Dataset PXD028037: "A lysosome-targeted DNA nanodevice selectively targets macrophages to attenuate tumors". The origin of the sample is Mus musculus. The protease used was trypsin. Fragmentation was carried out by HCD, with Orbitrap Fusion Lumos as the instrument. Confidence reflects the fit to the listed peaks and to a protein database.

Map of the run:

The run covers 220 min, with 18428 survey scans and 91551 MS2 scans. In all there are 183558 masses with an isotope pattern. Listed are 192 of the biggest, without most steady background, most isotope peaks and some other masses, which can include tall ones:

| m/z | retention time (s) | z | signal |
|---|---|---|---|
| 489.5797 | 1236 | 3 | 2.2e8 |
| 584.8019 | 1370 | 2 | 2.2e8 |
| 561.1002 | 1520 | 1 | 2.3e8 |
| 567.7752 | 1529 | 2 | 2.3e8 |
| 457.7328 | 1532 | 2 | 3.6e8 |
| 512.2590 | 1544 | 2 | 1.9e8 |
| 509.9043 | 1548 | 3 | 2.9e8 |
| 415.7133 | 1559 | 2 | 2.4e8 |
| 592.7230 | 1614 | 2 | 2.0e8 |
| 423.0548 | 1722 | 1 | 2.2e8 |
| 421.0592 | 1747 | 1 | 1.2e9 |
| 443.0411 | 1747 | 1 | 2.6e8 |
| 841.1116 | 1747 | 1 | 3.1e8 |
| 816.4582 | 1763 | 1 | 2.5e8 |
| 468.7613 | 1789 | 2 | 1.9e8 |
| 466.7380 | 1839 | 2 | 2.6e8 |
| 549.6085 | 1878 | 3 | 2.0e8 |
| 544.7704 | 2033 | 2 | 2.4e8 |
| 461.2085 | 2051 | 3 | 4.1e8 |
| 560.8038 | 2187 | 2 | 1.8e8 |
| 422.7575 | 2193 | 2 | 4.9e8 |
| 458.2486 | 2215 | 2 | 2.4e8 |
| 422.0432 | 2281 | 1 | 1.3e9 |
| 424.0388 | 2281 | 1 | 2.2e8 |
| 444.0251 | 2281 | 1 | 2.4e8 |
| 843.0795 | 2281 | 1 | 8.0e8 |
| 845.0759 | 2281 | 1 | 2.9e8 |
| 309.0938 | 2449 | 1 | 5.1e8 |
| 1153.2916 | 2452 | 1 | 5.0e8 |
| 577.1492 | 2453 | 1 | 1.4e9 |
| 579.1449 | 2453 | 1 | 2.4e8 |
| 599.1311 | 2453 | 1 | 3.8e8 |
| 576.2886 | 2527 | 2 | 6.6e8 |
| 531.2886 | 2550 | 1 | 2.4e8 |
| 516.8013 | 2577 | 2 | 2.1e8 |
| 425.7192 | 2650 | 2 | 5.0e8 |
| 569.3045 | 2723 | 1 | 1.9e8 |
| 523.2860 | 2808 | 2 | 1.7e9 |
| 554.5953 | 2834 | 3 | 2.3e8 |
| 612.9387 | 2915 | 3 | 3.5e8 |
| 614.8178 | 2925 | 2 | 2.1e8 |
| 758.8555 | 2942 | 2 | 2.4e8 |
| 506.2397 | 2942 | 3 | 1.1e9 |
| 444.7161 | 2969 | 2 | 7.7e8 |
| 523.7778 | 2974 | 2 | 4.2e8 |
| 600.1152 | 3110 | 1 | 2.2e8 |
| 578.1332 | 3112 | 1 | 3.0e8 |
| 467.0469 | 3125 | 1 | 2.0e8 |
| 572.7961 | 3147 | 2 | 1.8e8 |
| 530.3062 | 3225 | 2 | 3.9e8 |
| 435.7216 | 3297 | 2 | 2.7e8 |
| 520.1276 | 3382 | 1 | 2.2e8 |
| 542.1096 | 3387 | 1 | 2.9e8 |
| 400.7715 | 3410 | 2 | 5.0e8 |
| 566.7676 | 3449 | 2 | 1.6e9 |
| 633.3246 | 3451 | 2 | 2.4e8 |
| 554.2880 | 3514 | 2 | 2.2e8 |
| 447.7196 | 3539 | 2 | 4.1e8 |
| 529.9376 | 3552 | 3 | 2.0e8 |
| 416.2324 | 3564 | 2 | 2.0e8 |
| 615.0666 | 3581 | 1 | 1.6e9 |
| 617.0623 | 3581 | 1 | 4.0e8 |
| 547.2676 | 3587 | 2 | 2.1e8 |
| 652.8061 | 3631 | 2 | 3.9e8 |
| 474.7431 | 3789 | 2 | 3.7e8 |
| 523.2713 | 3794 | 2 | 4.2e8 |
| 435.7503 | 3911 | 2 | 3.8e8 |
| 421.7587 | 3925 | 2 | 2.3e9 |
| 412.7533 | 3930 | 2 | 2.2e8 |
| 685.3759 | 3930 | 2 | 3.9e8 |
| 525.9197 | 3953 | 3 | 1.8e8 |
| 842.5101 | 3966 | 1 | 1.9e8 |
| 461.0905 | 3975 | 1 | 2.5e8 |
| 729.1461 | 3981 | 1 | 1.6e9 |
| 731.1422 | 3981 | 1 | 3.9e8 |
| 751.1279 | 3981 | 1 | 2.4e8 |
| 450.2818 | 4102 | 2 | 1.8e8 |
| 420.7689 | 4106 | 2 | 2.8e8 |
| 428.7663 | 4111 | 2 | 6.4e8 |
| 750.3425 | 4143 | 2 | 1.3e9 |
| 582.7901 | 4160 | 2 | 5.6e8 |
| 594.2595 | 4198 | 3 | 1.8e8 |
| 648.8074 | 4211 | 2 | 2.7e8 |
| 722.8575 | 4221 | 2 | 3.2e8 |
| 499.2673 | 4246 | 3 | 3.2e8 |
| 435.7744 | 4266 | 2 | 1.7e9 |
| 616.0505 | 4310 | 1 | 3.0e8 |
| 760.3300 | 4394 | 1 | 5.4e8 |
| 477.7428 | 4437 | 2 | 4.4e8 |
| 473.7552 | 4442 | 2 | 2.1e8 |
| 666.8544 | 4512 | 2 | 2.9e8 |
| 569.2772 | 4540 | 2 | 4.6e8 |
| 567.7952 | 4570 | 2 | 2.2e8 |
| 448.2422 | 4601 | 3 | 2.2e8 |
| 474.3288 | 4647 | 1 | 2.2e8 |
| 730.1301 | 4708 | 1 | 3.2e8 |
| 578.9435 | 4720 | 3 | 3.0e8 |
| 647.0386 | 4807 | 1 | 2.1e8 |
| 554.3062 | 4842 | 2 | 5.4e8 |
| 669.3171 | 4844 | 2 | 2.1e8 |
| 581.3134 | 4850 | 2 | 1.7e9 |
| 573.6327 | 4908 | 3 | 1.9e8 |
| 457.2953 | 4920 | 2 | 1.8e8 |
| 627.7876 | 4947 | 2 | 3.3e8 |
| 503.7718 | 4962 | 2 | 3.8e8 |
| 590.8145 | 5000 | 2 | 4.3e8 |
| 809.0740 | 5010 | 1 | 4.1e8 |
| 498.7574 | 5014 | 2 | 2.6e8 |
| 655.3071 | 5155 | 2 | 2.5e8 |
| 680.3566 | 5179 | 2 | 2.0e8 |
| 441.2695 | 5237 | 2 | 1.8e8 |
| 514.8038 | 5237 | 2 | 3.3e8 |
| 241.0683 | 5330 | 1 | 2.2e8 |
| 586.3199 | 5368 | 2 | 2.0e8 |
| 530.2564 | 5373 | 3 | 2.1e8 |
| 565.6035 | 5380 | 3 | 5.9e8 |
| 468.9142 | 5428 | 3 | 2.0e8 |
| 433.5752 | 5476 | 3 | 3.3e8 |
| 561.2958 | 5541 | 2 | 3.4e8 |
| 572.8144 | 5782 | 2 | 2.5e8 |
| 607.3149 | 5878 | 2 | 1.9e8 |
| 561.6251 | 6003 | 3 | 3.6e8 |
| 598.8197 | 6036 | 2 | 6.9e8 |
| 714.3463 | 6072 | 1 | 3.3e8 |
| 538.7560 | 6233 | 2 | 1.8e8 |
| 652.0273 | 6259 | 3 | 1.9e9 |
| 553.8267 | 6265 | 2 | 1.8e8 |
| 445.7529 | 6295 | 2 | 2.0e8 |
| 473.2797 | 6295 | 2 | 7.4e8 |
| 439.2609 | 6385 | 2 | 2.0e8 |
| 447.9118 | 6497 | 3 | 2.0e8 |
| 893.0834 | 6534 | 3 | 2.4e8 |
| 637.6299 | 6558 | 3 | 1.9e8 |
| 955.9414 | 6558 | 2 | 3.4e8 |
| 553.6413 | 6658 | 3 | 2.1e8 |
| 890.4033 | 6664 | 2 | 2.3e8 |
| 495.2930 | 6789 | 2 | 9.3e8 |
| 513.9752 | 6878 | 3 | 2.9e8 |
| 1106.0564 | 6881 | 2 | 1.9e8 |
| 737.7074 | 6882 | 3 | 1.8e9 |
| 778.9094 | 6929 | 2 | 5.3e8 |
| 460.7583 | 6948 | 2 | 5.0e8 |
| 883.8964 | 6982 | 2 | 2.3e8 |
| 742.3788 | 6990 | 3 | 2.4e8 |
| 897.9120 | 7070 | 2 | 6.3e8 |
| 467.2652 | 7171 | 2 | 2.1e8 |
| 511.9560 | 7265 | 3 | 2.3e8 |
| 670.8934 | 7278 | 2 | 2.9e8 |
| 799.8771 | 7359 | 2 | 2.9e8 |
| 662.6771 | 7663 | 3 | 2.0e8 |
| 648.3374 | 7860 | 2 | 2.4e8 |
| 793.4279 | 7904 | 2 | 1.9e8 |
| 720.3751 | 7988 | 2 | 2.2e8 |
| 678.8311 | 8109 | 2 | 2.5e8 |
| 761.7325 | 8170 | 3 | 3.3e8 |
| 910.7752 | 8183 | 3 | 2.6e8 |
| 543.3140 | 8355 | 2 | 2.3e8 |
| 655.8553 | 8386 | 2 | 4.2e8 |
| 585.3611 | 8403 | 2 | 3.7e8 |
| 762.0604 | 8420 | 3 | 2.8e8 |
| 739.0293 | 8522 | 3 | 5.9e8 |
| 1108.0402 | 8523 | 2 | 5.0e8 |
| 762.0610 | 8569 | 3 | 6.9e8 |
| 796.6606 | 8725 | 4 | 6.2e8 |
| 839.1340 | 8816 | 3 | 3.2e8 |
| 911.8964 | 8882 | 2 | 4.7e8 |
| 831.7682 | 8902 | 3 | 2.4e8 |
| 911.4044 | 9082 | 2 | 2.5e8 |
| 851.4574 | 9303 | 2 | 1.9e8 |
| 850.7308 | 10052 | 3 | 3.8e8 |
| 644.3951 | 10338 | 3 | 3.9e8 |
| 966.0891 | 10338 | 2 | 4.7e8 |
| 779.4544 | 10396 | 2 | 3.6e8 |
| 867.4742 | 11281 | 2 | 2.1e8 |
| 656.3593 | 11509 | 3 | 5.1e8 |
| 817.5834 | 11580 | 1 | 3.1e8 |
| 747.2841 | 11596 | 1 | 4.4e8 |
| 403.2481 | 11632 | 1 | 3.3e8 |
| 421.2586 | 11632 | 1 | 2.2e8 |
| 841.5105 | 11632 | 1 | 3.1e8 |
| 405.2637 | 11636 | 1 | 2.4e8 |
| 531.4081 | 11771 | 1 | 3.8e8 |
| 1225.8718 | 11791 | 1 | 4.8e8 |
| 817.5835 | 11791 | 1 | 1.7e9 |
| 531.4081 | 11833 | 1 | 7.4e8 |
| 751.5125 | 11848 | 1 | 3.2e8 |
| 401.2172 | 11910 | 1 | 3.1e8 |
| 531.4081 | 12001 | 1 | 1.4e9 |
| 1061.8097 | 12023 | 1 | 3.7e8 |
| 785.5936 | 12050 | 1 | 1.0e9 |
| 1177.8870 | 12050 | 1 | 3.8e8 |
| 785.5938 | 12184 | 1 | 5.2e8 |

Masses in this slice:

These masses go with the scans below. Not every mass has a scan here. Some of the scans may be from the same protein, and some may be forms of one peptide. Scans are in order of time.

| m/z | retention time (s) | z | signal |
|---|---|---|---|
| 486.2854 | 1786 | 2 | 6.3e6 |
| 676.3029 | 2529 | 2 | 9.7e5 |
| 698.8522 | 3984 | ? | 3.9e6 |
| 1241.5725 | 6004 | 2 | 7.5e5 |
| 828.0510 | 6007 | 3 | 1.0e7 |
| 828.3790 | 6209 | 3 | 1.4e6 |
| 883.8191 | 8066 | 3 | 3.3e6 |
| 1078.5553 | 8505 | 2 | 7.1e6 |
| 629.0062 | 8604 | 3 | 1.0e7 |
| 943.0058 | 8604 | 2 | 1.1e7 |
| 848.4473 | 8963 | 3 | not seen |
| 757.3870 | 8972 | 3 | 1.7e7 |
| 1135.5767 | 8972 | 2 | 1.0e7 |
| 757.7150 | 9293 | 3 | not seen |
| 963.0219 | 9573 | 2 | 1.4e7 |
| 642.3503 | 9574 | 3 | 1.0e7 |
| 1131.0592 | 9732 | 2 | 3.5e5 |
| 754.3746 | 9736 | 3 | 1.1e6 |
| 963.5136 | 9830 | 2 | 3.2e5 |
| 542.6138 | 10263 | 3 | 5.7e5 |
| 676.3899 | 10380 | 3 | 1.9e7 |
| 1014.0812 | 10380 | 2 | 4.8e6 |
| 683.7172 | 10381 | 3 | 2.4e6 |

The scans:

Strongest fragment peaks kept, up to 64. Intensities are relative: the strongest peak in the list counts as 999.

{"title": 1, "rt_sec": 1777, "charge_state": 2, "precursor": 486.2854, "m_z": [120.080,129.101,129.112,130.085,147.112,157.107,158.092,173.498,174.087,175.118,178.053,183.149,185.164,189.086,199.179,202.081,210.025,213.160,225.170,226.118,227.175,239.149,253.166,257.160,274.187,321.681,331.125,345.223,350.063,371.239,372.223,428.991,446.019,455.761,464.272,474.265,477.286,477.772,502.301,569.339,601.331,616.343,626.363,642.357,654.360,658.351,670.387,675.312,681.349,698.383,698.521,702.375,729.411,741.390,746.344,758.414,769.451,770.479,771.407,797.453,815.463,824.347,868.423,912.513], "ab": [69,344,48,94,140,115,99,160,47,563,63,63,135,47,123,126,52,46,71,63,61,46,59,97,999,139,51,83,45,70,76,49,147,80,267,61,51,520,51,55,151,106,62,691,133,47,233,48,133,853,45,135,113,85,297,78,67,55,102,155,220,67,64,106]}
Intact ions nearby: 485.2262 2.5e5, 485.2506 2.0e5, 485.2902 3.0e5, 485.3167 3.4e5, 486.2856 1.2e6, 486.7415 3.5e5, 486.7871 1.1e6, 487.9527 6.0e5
Likeliest peptide: RLTPTEVR, very strong
Protein: Proteasome subunit alpha type-2 (Psma2, P49722)
Peak assignments:
* 175.12 = y1
* 274.19 = y2
* 601.33 = y5
* 702.38 = y6
* 815.46 = y7
* 371.24 = b3
* 569.34 = b5
* 698.38 = b6
* 797.45 = b7
* 157.11 = y1-H2O
* 158.09 = y1-NH3
* 257.16 = y2-NH3
* 253.17 = b2-NH3
* 681.35 = b6-NH3
* 129.11 = a1
* 670.39 = a6
* 769.45 = a7
* 477.29 = prec-H2O²⁺
* 477.77 = prec-NH3²⁺

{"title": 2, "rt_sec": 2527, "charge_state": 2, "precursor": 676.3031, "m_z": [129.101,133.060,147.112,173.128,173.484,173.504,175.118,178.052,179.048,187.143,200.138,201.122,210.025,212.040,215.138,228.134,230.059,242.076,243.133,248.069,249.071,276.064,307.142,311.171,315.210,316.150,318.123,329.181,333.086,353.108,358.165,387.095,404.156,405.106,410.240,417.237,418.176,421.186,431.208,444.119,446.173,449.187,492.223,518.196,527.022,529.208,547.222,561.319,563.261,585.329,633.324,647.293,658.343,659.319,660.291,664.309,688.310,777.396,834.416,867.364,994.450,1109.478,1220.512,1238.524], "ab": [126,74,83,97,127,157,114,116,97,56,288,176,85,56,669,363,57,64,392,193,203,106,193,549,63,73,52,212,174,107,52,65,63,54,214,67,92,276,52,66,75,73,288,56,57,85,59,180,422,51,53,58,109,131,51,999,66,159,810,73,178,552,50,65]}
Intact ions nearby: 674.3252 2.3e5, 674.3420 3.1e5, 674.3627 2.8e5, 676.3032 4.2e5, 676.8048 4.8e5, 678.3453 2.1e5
Likeliest peptide: LEN[Deamidated]C[Carbamidomethyl]GITAANC[Carbamidomethyl]K, very strong
Protein: Ribonuclease inhibitor (Rnh1, Q91VI7)
Peak assignments:
* 147.11 = y1
* 307.14 = y2
* 421.19 = y3
* 492.22 = y4
* 563.26 = y5
* 664.31 = y6
* 777.40 = y7
* 834.42 = y8
* 994.45 = y9
* 1109.48 = y10
* 1238.52 = y11
* 243.13 = b2
* 358.17 = b3
* 518.20 = b4
* 688.31 = b6
* 129.10 = y1-H2O
* 404.16 = y3-NH3
* 647.29 = y6-NH3
* 1220.51 = y11-H2O
* 215.14 = a2
* 248.07 = int. N[Deamidated]C[Carbamidomethyl]-CO
* 276.06 = int. N[Deamidated]C[Carbamidomethyl]
* 333.09 = int. N[Deamidated]C[Carbamidomethyl]G
* 387.10 = int. EN[Deamidated]C[Carbamidomethyl]-H2O
* 405.11 = int. EN[Deamidated]C[Carbamidomethyl]
* 446.17 = int. N[Deamidated]C[Carbamidomethyl]GI

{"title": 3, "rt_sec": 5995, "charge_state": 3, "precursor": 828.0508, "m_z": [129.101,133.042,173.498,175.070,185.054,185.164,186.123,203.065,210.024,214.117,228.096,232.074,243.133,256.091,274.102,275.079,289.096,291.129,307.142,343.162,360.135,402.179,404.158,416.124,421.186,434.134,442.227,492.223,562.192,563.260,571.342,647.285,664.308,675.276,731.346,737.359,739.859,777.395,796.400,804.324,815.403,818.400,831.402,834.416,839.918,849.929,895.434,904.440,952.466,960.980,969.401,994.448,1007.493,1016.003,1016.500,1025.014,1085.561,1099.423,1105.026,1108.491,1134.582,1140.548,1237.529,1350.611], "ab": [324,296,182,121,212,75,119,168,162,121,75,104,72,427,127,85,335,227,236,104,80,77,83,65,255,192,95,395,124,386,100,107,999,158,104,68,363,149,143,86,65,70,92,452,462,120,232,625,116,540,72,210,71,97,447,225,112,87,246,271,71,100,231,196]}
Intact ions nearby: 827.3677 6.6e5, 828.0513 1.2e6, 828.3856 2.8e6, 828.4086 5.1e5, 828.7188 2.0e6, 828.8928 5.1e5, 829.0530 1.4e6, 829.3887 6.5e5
Relative to scan 2, the neutral mass is about 1130.54 Da heavier. Recurring here: scan 2's y2, y3, y4, y5, y6, y7, y8 and y9.
Likeliest peptide: DSAC[Carbamidomethyl]QLESLKLENC[Carbamidomethyl]GITAANC[Carbamidomethyl]K, very strong
Protein: Ribonuclease inhibitor (Rnh1, Q91VI7)
Peak assignments:
* 307.14 = y2
* 421.19 = y3
* 492.22 = y4
* 563.26 = y5
* 664.31 = y6
* 777.40 = y7
* 834.42 = y8
* 994.45 = y9
* 1108.49 = y10
* 1237.53 = y11
* 1350.61 = y12
* 739.86 = y13²⁺
* 796.40 = y14²⁺
* 839.92 = y15²⁺
* 904.44 = y16²⁺
* 960.98 = y17²⁺
* 1025.01 = y18²⁺
* 1105.03 = y19²⁺
* 1140.55 = y20²⁺
* 203.07 = b2
* 274.10 = b3
* 434.13 = b4
* 562.19 = b5
* 675.28 = b6
* 804.32 = b7
* 129.10 = y1-H2O
* 404.16 = y3-NH3
* 647.29 = y6-NH3
* 731.35 = y13-NH3²⁺
* 831.40 = y15-NH3²⁺
* 895.43 = y16-H2O²⁺
* 952.47 = y17-NH3²⁺
* 1016.00 = y18-H2O²⁺
* 1016.50 = y18-NH3²⁺
* 185.05 = b2-H2O
* 256.09 = b3-H2O
* 416.12 = b4-H2O
* 175.07 = a2
* 232.07 = int. AC[Carbamidomethyl]
* 243.13 = int. LE
* 275.08 = int. NC[Carbamidomethyl]
* 289.10 = int. C[Carbamidomethyl]Q
* 360.14 = int. AC[Carbamidomethyl]Q
* 402.18 = int. C[Carbamidomethyl]QL
* 133.04 = immonium C(cam)

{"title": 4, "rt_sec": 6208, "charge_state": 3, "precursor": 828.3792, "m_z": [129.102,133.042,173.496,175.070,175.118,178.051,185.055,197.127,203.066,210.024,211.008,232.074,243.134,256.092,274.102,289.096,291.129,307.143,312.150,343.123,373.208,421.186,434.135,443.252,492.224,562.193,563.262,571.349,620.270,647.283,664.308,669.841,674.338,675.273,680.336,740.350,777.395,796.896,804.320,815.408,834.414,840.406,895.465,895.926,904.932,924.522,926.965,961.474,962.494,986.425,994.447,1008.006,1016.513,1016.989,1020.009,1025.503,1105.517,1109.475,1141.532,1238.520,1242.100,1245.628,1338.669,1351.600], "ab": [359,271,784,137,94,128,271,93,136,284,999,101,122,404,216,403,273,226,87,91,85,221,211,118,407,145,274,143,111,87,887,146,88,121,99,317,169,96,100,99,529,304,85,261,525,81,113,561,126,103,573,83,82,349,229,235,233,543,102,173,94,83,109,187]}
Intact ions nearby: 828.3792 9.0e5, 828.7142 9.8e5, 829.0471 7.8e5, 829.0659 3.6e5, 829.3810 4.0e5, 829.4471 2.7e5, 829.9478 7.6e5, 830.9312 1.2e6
Compared with scan 3, the neutral mass is about 0.99 Da heavier. Shared peaks include scan 3's y2, y3, y4, y5, y6, y7, y8 and y9. Shifted by that mass, divided by the ion's charge: that scan's y10 to 1109.48, y11 to 1238.52, y12 to 1351.60, y13²⁺ to 740.35, y14²⁺ to 796.90.
Likeliest peptide: DSAC[Carbamidomethyl]QLESLKLEN[Deamidated]C[Carbamidomethyl]GITAANC[Carbamidomethyl]K, very strong
Protein: Ribonuclease inhibitor (Rnh1, Q91VI7)
Peak assignments:
* 307.14 = y2
* 421.19 = y3
* 492.22 = y4
* 563.26 = y5
* 664.31 = y6
* 777.40 = y7
* 834.41 = y8
* 994.45 = y9
* 1109.48 = y10
* 1238.52 = y11
* 1351.60 = y12
* 740.35 = y13²⁺
* 796.90 = y14²⁺
* 840.41 = y15²⁺
* 904.93 = y16²⁺
* 961.47 = y17²⁺
* 1025.50 = y18²⁺
* 1105.52 = y19²⁺
* 203.07 = b2
* 274.10 = b3
* 434.14 = b4
* 562.19 = b5
* 675.27 = b6
* 804.32 = b7
* 1245.63 = b11
* 129.10 = y1-H2O
* 647.28 = y6-NH3
* 895.93 = y16-H2O²⁺
* 1016.99 = y18-NH3²⁺
* 185.06 = b2-H2O
* 256.09 = b3-H2O
* 986.43 = b9-H2O
* 175.07 = a2
* 232.07 = int. AC[Carbamidomethyl]
* 243.13 = int. LE
* 289.10 = int. C[Carbamidomethyl]Q
* 443.25 = int. LESL
* 133.04 = immonium C(cam)

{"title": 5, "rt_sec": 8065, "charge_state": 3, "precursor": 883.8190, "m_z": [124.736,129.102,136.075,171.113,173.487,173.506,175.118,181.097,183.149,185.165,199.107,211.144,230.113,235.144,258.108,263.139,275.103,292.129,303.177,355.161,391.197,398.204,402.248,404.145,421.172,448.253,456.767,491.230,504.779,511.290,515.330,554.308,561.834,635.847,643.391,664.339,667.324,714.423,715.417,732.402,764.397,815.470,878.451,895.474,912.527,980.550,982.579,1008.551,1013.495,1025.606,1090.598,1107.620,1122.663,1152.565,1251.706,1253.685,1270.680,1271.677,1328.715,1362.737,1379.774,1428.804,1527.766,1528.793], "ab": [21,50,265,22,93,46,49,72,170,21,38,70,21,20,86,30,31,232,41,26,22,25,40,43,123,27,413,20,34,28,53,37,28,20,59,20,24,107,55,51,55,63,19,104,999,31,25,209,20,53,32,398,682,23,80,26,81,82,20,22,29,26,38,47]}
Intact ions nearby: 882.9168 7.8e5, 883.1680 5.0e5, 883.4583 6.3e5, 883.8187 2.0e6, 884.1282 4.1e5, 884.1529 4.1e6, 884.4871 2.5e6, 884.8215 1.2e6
Likeliest peptide: KLAQQYYLVYQEPIPTAQLVQR, very strong
Protein: Proteasome subunit alpha type-2 (Psma2, P49722)
Peak assignments:
* 175.12 = y1
* 303.18 = y2
* 402.25 = y3
* 515.33 = y4
* 643.39 = y5
* 714.42 = y6
* 815.47 = y7
* 912.53 = y8
* 456.77 = y8²⁺
* 1025.61 = y9
* 1122.66 = y10
* 561.83 = y10²⁺
* 1251.71 = y11
* 1379.77 = y12
* 732.40 = b6
* 895.47 = b7
* 1008.55 = b8
* 504.78 = b8²⁺
* 1107.62 = b9
* 554.31 = b9²⁺
* 1270.68 = b10
* 635.85 = b10²⁺
* 1527.77 = b12
* 764.40 = b12²⁺
* 448.25 = y8-NH3²⁺
* 1362.74 = y12-NH3
* 878.45 = b7-NH3
* 1090.60 = b9-NH3
* 980.55 = a8
* 171.11 = int. PT-CO
* 181.10 = int. PT-H2O
* 183.15 = int. PI-CO
* 199.11 = int. PT
* 211.14 = int. PI
* 230.11 = int. QE-CO
* 235.14 = int. VY-CO
* 258.11 = int. QE
* 263.14 = int. VY
* 292.13 = int. QY
* 355.16 = int. QEP
* 391.20 = int. VYQ
* 398.20 = int. PTAQ
* 421.17 = int. YQE
* 511.29 = int. PTAQL
* 136.08 = immonium Y
* 1271.68 = b10 isotope

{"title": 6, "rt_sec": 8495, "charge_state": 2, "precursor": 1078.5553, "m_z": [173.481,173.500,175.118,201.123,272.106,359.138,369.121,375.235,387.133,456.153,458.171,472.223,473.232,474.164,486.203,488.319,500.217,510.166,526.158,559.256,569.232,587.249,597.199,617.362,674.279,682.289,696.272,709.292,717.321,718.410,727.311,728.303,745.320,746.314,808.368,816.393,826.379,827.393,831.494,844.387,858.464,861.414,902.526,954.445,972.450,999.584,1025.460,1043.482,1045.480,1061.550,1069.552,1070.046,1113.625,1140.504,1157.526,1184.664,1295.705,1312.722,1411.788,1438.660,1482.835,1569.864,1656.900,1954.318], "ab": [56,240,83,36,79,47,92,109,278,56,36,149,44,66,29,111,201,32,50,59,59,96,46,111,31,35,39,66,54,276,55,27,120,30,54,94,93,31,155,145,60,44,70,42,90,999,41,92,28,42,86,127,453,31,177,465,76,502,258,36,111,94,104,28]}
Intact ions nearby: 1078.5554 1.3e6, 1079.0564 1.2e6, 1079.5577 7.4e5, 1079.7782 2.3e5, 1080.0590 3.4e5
Likeliest peptide: C[Pyro-carbamidomethyl]KDISSAVQANPALTELSLR, moderate
Protein: Ribonuclease inhibitor (Rnh1, Q91VI7), if the peptide is right
Peak assignments:
* 175.12 = y1
* 375.24 = y3
* 488.32 = y4
* 617.36 = y5
* 718.41 = y6
* 831.49 = y7
* 902.53 = y8
* 999.58 = y9
* 1113.63 = y10
* 1184.66 = y11
* 1312.72 = y12
* 1411.79 = y13
* 1482.84 = y14
* 1569.86 = y15
* 1656.90 = y16
* 272.11 = b2
* 387.13 = b3
* 500.22 = b4
* 587.25 = b5
* 674.28 = b6
* 745.32 = b7
* 844.39 = b8
* 972.45 = b9
* 1043.48 = b10
* 1157.53 = b11
* 1295.71 = y12-NH3
* 369.12 = b3-H2O
* 727.31 = b7-H2O
* 826.38 = b8-H2O
* 1140.50 = b11-NH3
* 359.14 = a3
* 472.22 = a4
* 559.26 = a5
* 717.32 = a7
* 816.39 = a8
* 1069.55 = prec-H2O²⁺
* 1070.05 = prec-NH3²⁺
* 201.12 = int. IS

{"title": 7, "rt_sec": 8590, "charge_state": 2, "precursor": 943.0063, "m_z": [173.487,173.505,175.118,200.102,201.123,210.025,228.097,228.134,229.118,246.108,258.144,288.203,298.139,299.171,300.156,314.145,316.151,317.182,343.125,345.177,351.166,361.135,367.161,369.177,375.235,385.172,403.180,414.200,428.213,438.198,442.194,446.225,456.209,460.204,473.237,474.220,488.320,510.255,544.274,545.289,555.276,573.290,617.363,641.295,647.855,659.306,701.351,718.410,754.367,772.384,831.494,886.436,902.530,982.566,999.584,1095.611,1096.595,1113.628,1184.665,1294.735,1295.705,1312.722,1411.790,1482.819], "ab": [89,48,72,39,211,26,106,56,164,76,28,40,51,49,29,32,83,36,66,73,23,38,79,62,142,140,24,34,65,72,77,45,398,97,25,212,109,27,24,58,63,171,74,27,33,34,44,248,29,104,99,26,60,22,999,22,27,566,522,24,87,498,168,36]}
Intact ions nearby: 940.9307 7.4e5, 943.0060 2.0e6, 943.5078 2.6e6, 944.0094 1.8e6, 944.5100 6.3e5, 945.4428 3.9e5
Likeliest peptide: DISSAVQANPALTELSLR, very strong
Protein: Ribonuclease inhibitor (Rnh1, Q91VI7)
Peak assignments:
* 175.12 = y1
* 288.20 = y2
* 375.24 = y3
* 488.32 = y4
* 617.36 = y5
* 718.41 = y6
* 831.49 = y7
* 902.53 = y8
* 999.58 = y9
* 1113.63 = y10
* 1184.67 = y11
* 1312.72 = y12
* 1411.79 = y13
* 1482.82 = y14
* 229.12 = b2
* 316.15 = b3
* 403.18 = b4
* 474.22 = b5
* 573.29 = b6
* 701.35 = b7
* 772.38 = b8
* 886.44 = b9
* 982.57 = y9-NH3
* 1095.61 = y10-H2O
* 1096.60 = y10-NH3
* 1295.71 = y12-NH3
* 647.86 = y12-H2O²⁺
* 298.14 = b3-H2O
* 385.17 = b4-H2O
* 456.21 = b5-H2O
* 555.28 = b6-H2O
* 754.37 = b8-H2O
* 201.12 = a2
* 446.23 = a5
* 200.10 = int. QA
* 228.10 = int. SSA-H2O
* 228.13 = int. VQ
* 246.11 = int. SSA
* 258.14 = int. SAV
* 299.17 = int. AVQ
* 314.15 = int. QAN
* 345.18 = int. SSAV

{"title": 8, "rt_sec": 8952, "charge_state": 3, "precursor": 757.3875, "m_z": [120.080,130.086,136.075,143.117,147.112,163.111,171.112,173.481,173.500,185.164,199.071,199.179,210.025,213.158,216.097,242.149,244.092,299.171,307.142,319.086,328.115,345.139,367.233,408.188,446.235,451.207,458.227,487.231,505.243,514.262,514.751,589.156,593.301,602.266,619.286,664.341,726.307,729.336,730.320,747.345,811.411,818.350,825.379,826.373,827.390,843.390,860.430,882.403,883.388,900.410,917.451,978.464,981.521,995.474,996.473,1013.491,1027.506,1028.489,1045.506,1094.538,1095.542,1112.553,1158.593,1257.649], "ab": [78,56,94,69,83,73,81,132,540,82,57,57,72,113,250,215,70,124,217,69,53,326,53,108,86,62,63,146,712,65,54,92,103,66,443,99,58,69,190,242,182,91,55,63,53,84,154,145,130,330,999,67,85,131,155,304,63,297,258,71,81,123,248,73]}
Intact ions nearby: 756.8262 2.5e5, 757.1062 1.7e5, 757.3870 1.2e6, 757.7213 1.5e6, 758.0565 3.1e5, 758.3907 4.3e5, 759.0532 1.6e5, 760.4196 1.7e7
Likeliest peptide: TNELGDGGVGLVLQGLQNPTC[Carbamidomethyl]K, very strong
Protein: Ribonuclease inhibitor (Rnh1, Q91VI7)
Peak assignments:
* 147.11 = y1
* 307.14 = y2
* 408.19 = y3
* 505.24 = y4
* 619.29 = y5
* 747.35 = y6
* 860.43 = y7
* 917.45 = y8
* 1045.51 = y9
* 1158.59 = y10
* 1257.65 = y11
* 216.10 = b2
* 345.14 = b3
* 458.23 = b4
* 843.39 = b9
* 900.41 = b10
* 1013.49 = b11
* 1112.55 = b12
* 130.09 = y1-NH3
* 487.23 = y4-H2O
* 602.27 = y5-NH3
* 729.34 = y6-H2O
* 730.32 = y6-NH3
* 1027.51 = y9-H2O
* 1028.49 = y9-NH3
* 514.75 = y9-NH3²⁺
* 199.07 = b2-NH3
* 328.12 = b3-NH3
* 726.31 = b8-H2O
* 825.38 = b9-H2O
* 882.40 = b10-H2O
* 883.39 = b10-NH3
* 995.47 = b11-H2O
* 996.47 = b11-NH3
* 1094.54 = b12-H2O
* 1095.54 = b12-NH3
* 143.12 = int. LG-CO
* 171.11 = int. LG
* 185.16 = int. LV-CO
* 213.16 = int. LV
* 242.15 = int. LQ
* 244.09 = int. NE
* 299.17 = int. LQG

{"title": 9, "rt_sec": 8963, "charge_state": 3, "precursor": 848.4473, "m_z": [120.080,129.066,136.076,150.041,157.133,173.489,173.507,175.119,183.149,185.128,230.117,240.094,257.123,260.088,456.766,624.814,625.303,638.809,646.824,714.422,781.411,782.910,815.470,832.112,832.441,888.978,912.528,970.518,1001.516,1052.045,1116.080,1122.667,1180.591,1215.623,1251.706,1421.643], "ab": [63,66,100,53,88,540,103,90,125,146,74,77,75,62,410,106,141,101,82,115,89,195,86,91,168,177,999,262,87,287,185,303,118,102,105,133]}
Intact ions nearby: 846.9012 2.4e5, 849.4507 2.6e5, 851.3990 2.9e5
Against scan 5, this peptide measures about 106.12 Da lighter. Shared peaks include scan 5's y1, y6, y7, y8, y8²⁺ and y10. Moved by the same mass: scan 5's b12 to 1421.64 (b11 here).
Likeliest peptide: LAQQYYLVYQEPIPTAQLVQR with a sodium ion in place of a proton (+21.982 Da); the site is not settled, strong
Protein: Proteasome subunit alpha type-2 (Psma2, P49722)
Peak assignments:
* 175.12 = y1
* 714.42 = y6
* 815.47 = y7
* 912.53 = y8
* 456.77 = y8²⁺
* 1122.67 = y10
* 782.91 = y13²⁺
* 832.44 = y14²⁺
* 888.98 = y15²⁺
* 970.52 = y16²⁺
* 1052.05 = y17²⁺
* 1116.08 = y18²⁺
* 1215.62 = y20²⁺
* 185.13 = b2
* 1421.64 = b11
* 157.13 = a2
* 257.12 = int. QQ
* 136.08 = immonium Y

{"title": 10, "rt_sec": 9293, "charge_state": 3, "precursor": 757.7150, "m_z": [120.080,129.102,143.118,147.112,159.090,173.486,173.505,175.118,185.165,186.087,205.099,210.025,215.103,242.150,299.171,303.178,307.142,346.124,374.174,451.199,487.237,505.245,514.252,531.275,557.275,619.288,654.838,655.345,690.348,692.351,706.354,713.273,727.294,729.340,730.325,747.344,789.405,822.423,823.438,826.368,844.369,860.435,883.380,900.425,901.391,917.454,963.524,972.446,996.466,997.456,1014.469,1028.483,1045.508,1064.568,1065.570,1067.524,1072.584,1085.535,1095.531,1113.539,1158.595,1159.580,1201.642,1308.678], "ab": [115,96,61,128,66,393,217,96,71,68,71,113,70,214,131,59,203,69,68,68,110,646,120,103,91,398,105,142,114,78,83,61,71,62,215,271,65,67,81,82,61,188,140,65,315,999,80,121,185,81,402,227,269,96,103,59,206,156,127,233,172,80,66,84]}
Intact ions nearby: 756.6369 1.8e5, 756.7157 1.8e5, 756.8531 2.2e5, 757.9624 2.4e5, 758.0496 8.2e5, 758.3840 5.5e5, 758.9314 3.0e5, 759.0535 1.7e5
Relative to scan 8, this peptide measures about 0.98 Da heavier. The peaks in common include that scan's y2, y4, y5, y6, y7, y8, y9 and y10. Moved by the same mass: scan 8's b3 to 346.12, b9 to 844.37, b10 to 901.39, b11 to 1014.47, b12 to 1113.54.
Likeliest peptide: TN[Deamidated]ELGDGGVGLVLQGLQNPTC[Carbamidomethyl]K, strong
Protein: Ribonuclease inhibitor (Rnh1, Q91VI7)
Peak assignments:
* 147.11 = y1
* 307.14 = y2
* 505.25 = y4
* 619.29 = y5
* 747.34 = y6
* 374.17 = y6²⁺
* 860.44 = y7
* 917.45 = y8
* 1045.51 = y9
* 1158.60 = y10
* 963.52 = y19²⁺
* 1085.54 = y21²⁺
* 346.12 = b3
* 844.37 = b9
* 901.39 = b10
* 1014.47 = b11
* 1113.54 = b12
* 129.10 = y1-H2O
* 487.24 = y4-H2O
* 729.34 = y6-H2O
* 730.33 = y6-NH3
* 900.43 = y8-NH3
* 1028.48 = y9-NH3
* 514.25 = y9-H2O²⁺
* 727.29 = b8-H2O
* 826.37 = b9-H2O
* 883.38 = b10-H2O
* 996.47 = b11-H2O
* 997.46 = b11-NH3
* 1095.53 = b12-H2O
* 186.09 = int. QG
* 242.15 = int. LQ
* 299.17 = int. LQG

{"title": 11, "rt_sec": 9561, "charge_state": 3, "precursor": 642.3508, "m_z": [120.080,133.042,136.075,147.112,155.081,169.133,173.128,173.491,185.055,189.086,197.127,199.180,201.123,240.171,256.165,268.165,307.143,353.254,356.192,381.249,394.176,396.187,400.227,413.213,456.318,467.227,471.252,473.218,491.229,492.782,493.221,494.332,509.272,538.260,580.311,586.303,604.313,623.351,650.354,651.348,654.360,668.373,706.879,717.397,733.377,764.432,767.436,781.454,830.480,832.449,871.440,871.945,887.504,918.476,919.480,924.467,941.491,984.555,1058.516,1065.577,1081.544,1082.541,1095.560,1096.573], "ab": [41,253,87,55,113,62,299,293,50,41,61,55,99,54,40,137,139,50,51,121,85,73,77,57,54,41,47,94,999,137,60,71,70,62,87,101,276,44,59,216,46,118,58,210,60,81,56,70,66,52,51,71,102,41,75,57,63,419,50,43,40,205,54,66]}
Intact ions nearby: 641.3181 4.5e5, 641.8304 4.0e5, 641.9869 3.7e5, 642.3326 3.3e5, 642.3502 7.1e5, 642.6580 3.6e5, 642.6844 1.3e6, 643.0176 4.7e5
Likeliest peptide: LGNAGIAALC[Carbamidomethyl]PGLLLPSC[Carbamidomethyl]K, very strong
Protein: Ribonuclease inhibitor (Rnh1, Q91VI7)
Peak assignments:
* 147.11 = y1
* 307.14 = y2
* 394.18 = y3
* 491.23 = y4
* 604.31 = y5
* 717.40 = y6
* 830.48 = y7
* 887.50 = y8
* 984.56 = y9
* 492.78 = y9²⁺
* 356.19 = b4
* 413.21 = b5
* 668.37 = b8
* 781.45 = b9
* 941.49 = b10
* 1095.56 = b12
* 473.22 = y4-H2O
* 586.30 = y5-H2O
* 396.19 = b5-NH3
* 509.27 = b6-NH3
* 580.31 = b7-NH3
* 651.35 = b8-NH3
* 764.43 = b9-NH3
* 924.47 = b10-NH3
* 155.08 = int. PG
* 256.17 = int. IAA
* 268.17 = int. PGL
* 381.25 = int. PGLL
* 494.33 = int. PGLLL
* 133.04 = immonium C(cam)

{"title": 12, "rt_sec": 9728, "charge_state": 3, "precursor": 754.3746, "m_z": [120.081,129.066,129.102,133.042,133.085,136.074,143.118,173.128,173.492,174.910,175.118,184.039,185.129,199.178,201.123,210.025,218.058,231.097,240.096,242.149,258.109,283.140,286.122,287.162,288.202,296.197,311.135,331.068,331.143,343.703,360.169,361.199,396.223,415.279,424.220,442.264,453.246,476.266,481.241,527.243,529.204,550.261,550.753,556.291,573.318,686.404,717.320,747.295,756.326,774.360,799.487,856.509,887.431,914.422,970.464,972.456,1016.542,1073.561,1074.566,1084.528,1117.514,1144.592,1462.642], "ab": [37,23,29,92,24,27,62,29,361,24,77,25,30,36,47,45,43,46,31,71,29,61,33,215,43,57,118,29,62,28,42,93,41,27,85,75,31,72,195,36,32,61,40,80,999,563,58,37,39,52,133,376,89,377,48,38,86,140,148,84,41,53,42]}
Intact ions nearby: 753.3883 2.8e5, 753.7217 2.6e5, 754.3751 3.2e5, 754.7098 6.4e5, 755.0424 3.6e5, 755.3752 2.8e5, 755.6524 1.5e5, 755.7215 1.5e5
Likeliest peptide: LSLQN[Deamidated]C[Carbamidomethyl]GLTEAGC[Carbamidomethyl]GILPGMLR, very strong
Protein: Ribonuclease inhibitor (Rnh1, Q91VI7)
Peak assignments:
* 175.12 = y1
* 288.20 = y2
* 476.27 = y4
* 573.32 = y5
* 287.16 = y5²⁺
* 686.40 = y6
* 343.70 = y6²⁺
* 799.49 = y7
* 856.51 = y8
* 1016.54 = y9
* 1073.56 = y10
* 1144.59 = y11
* 201.12 = b2
* 442.26 = b4
* 717.32 = b6
* 774.36 = b7
* 887.43 = b8
* 1117.51 = b10
* 1462.64 = b14
* 556.29 = y5-NH3
* 296.20 = b3-H2O
* 756.33 = b7-H2O
* 970.46 = b9-H2O
* 173.13 = a2
* 129.07 = int. AG
* 218.06 = int. C[Carbamidomethyl]G
* 231.10 = int. TE
* 240.10 = int. EAG-H2O
* 242.15 = int. LQ
* 258.11 = int. EAG
* 286.12 = int. PGM
* 331.14 = int. C[Carbamidomethyl]GL
* 133.04 = immonium C(cam)
* 1074.57 = y10 isotope

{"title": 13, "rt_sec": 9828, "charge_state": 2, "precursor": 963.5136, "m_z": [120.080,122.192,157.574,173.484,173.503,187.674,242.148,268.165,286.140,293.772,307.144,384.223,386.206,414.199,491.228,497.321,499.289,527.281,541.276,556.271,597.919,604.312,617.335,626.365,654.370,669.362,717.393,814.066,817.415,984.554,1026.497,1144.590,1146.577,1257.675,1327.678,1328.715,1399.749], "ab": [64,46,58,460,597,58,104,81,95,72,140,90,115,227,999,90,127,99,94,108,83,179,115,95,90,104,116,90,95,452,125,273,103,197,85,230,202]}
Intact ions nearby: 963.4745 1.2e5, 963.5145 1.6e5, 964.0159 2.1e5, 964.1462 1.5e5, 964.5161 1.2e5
Against scan 11, the neutral mass is about 0.98 Da heavier. The peaks in common include scan 11's y2, y4, y5, y6 and y9. Shifted by that mass: scan 11's b5 to 414.20, b8 to 669.36.
Likeliest peptide: LGN[Deamidated]AGIAALC[Carbamidomethyl]PGLLLPSC[Carbamidomethyl]K, strong
Protein: Ribonuclease inhibitor (Rnh1, Q91VI7)
Peak assignments:
* 307.14 = y2
* 491.23 = y4
* 604.31 = y5
* 717.39 = y6
* 984.55 = y9
* 1144.59 = y10
* 1257.68 = y11
* 1328.72 = y12
* 1399.75 = y13
* 286.14 = b3
* 414.20 = b5
* 527.28 = b6
* 669.36 = b8
* 386.21 = a5
* 499.29 = a6
* 268.17 = int. PGL

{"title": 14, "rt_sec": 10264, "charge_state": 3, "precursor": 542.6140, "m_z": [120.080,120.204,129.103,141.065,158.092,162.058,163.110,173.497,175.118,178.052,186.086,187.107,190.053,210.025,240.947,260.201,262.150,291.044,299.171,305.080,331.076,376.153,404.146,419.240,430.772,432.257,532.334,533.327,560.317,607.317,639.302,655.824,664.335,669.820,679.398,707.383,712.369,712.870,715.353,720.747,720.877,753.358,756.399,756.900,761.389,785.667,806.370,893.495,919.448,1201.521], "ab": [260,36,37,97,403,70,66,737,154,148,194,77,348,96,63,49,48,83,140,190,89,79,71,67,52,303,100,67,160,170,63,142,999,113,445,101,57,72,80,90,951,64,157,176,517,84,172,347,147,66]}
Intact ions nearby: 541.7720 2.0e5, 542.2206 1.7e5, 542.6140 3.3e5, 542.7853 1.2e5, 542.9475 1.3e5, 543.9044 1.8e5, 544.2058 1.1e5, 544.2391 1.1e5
Likeliest peptide: NAINIEELFQGISR and a sodium ion in place of a proton (+21.982 Da), position not fixed by the fragments, strong
Protein: Ras-related protein Rab-31 (Rab31, Q921E2)
Peak assignments:
* 175.12 = y1
* 262.15 = y2
* 432.26 = y4
* 560.32 = y5
* 707.38 = y6
* 607.32 = y10²⁺
* 664.34 = y11²⁺
* 720.88 = y12²⁺
* 756.40 = y13²⁺
* 186.09 = b2
* 299.17 = b3
* 806.37 = b7
* 919.45 = b8
* 655.82 = y11-NH3²⁺
* 712.37 = y12-NH3²⁺
* 158.09 = a2
* 120.08 = immonium F
* 712.87 = y12-NH3²⁺ isotope
* 756.90 = y13²⁺ isotope

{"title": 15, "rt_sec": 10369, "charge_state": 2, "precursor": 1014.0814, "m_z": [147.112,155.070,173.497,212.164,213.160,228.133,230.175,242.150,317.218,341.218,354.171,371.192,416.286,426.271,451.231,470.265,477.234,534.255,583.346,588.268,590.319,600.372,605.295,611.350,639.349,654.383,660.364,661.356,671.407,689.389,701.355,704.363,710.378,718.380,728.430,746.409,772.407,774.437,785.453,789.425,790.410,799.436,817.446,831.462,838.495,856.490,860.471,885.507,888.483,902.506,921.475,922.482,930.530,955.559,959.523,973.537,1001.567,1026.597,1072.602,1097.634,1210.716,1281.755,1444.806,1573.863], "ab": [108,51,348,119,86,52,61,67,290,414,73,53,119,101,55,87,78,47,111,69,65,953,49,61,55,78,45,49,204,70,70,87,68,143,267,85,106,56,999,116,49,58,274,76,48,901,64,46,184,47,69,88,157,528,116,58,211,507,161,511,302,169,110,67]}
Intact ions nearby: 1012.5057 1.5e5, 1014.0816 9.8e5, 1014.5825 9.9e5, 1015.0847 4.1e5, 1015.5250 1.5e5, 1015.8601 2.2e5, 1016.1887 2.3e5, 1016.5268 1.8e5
Likeliest peptide: LVQIEYALAAVAGGAPSVGIK, very strong
Protein: Proteasome subunit alpha type-2 (Psma2, P49722)
Peak assignments:
* 147.11 = y1
* 317.22 = y3
* 416.29 = y4
* 600.37 = y6
* 671.41 = y7
* 728.43 = y8
* 785.45 = y9
* 856.49 = y10
* 955.56 = y11
* 1026.60 = y12
* 1097.63 = y13
* 1210.72 = y14
* 1281.76 = y15
* 1444.81 = y16
* 1573.86 = y17
* 213.16 = b2
* 341.22 = b3
* 583.35 = b5
* 746.41 = b6
* 817.45 = b7
* 930.53 = b8
* 1001.57 = b9
* 1072.60 = b10
* 654.38 = y7-NH3
* 799.44 = b7-H2O
* 228.13 = int. VQ
* 242.15 = int. QI
* 371.19 = int. QIE
* 470.27 = int. VQIE
* 477.23 = int. IEYA
* 534.26 = int. QIEY

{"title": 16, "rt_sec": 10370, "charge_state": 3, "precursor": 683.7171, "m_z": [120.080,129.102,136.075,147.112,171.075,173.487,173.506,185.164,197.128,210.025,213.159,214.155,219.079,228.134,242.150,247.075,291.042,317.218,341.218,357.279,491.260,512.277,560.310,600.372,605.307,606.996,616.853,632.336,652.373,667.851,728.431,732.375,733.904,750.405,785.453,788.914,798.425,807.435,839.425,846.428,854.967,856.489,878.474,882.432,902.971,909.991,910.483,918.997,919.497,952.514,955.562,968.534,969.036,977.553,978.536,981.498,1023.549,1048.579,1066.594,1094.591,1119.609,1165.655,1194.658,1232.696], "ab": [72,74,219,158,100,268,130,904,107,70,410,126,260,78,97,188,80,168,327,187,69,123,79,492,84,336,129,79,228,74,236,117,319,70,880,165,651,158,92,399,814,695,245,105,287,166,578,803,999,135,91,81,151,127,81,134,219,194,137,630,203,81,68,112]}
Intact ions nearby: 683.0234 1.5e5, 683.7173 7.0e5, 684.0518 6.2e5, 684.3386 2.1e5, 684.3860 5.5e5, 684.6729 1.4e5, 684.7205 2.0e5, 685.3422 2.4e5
Likeliest peptide: unassigned

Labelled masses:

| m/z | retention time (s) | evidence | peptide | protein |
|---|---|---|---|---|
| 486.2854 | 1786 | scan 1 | RLTPTEVR | Psma2 |
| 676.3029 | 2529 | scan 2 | LEN[Deamidated]C[Carbamidomethyl]GITAANC[Carbamidomethyl]K | Rnh1 |
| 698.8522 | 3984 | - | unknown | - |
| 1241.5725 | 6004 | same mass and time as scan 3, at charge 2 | DSAC[Carbamidomethyl]QLESLKLENC[Carbamidomethyl]GITAANC[Carbamidomethyl]K | Rnh1 |
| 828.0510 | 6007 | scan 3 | DSAC[Carbamidomethyl]QLESLKLENC[Carbamidomethyl]GITAANC[Carbamidomethyl]K | Rnh1 |
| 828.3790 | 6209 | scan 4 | DSAC[Carbamidomethyl]QLESLKLEN[Deamidated]C[Carbamidomethyl]GITAANC[Carbamidomethyl]K | Rnh1 |
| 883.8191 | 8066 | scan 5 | KLAQQYYLVYQEPIPTAQLVQR | Psma2 |
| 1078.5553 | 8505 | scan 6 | C[Pyro-carbamidomethyl]KDISSAVQANPALTELSLR (uncertain) | Rnh1, if the peptide is right |
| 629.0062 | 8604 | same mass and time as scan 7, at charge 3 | DISSAVQANPALTELSLR | Rnh1 |
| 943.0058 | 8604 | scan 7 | DISSAVQANPALTELSLR | Rnh1 |
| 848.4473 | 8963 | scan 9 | LAQQYYLVYQEPIPTAQLVQR with a sodium ion in place of a proton (+21.982 Da) (unlocalised) | Psma2 |
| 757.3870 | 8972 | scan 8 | TNELGDGGVGLVLQGLQNPTC[Carbamidomethyl]K | Rnh1 |
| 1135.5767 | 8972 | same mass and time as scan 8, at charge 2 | TNELGDGGVGLVLQGLQNPTC[Carbamidomethyl]K | Rnh1 |
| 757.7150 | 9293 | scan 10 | TN[Deamidated]ELGDGGVGLVLQGLQNPTC[Carbamidomethyl]K | Rnh1 |
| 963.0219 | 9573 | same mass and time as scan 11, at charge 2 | LGNAGIAALC[Carbamidomethyl]PGLLLPSC[Carbamidomethyl]K | Rnh1 |
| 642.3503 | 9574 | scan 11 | LGNAGIAALC[Carbamidomethyl]PGLLLPSC[Carbamidomethyl]K | Rnh1 |
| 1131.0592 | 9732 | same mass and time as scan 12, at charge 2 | LSLQN[Deamidated]C[Carbamidomethyl]GLTEAGC[Carbamidomethyl]GILPGMLR | Rnh1 |
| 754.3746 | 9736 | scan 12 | LSLQN[Deamidated]C[Carbamidomethyl]GLTEAGC[Carbamidomethyl]GILPGMLR | Rnh1 |
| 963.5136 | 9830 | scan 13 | LGN[Deamidated]AGIAALC[Carbamidomethyl]PGLLLPSC[Carbamidomethyl]K | Rnh1 |
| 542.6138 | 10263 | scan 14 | NAINIEELFQGISR + a sodium ion in place of a proton (+21.982 Da) (site open) | Rab31 |
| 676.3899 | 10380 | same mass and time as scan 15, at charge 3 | LVQIEYALAAVAGGAPSVGIK | Psma2 |
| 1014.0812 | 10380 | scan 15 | LVQIEYALAAVAGGAPSVGIK | Psma2 |
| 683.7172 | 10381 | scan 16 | unknown | - |

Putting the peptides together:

- Scans 1, 5, 9 and 15: 4 peptides of Proteasome subunit alpha type-2 (Psma2, P49722). These scans cover residues 19-39, 92-113 and 220-227 of its 234 residues.
- Scans 2, 3, 4, 7, 8, 10, 11, 12 and 13: 6 peptides of Ribonuclease inhibitor (Rnh1, Q91VI7). These scans cover residues 42-81, 85-105, 191-212 and 234-252 of its 456 residues. Scan 6 may belong here too.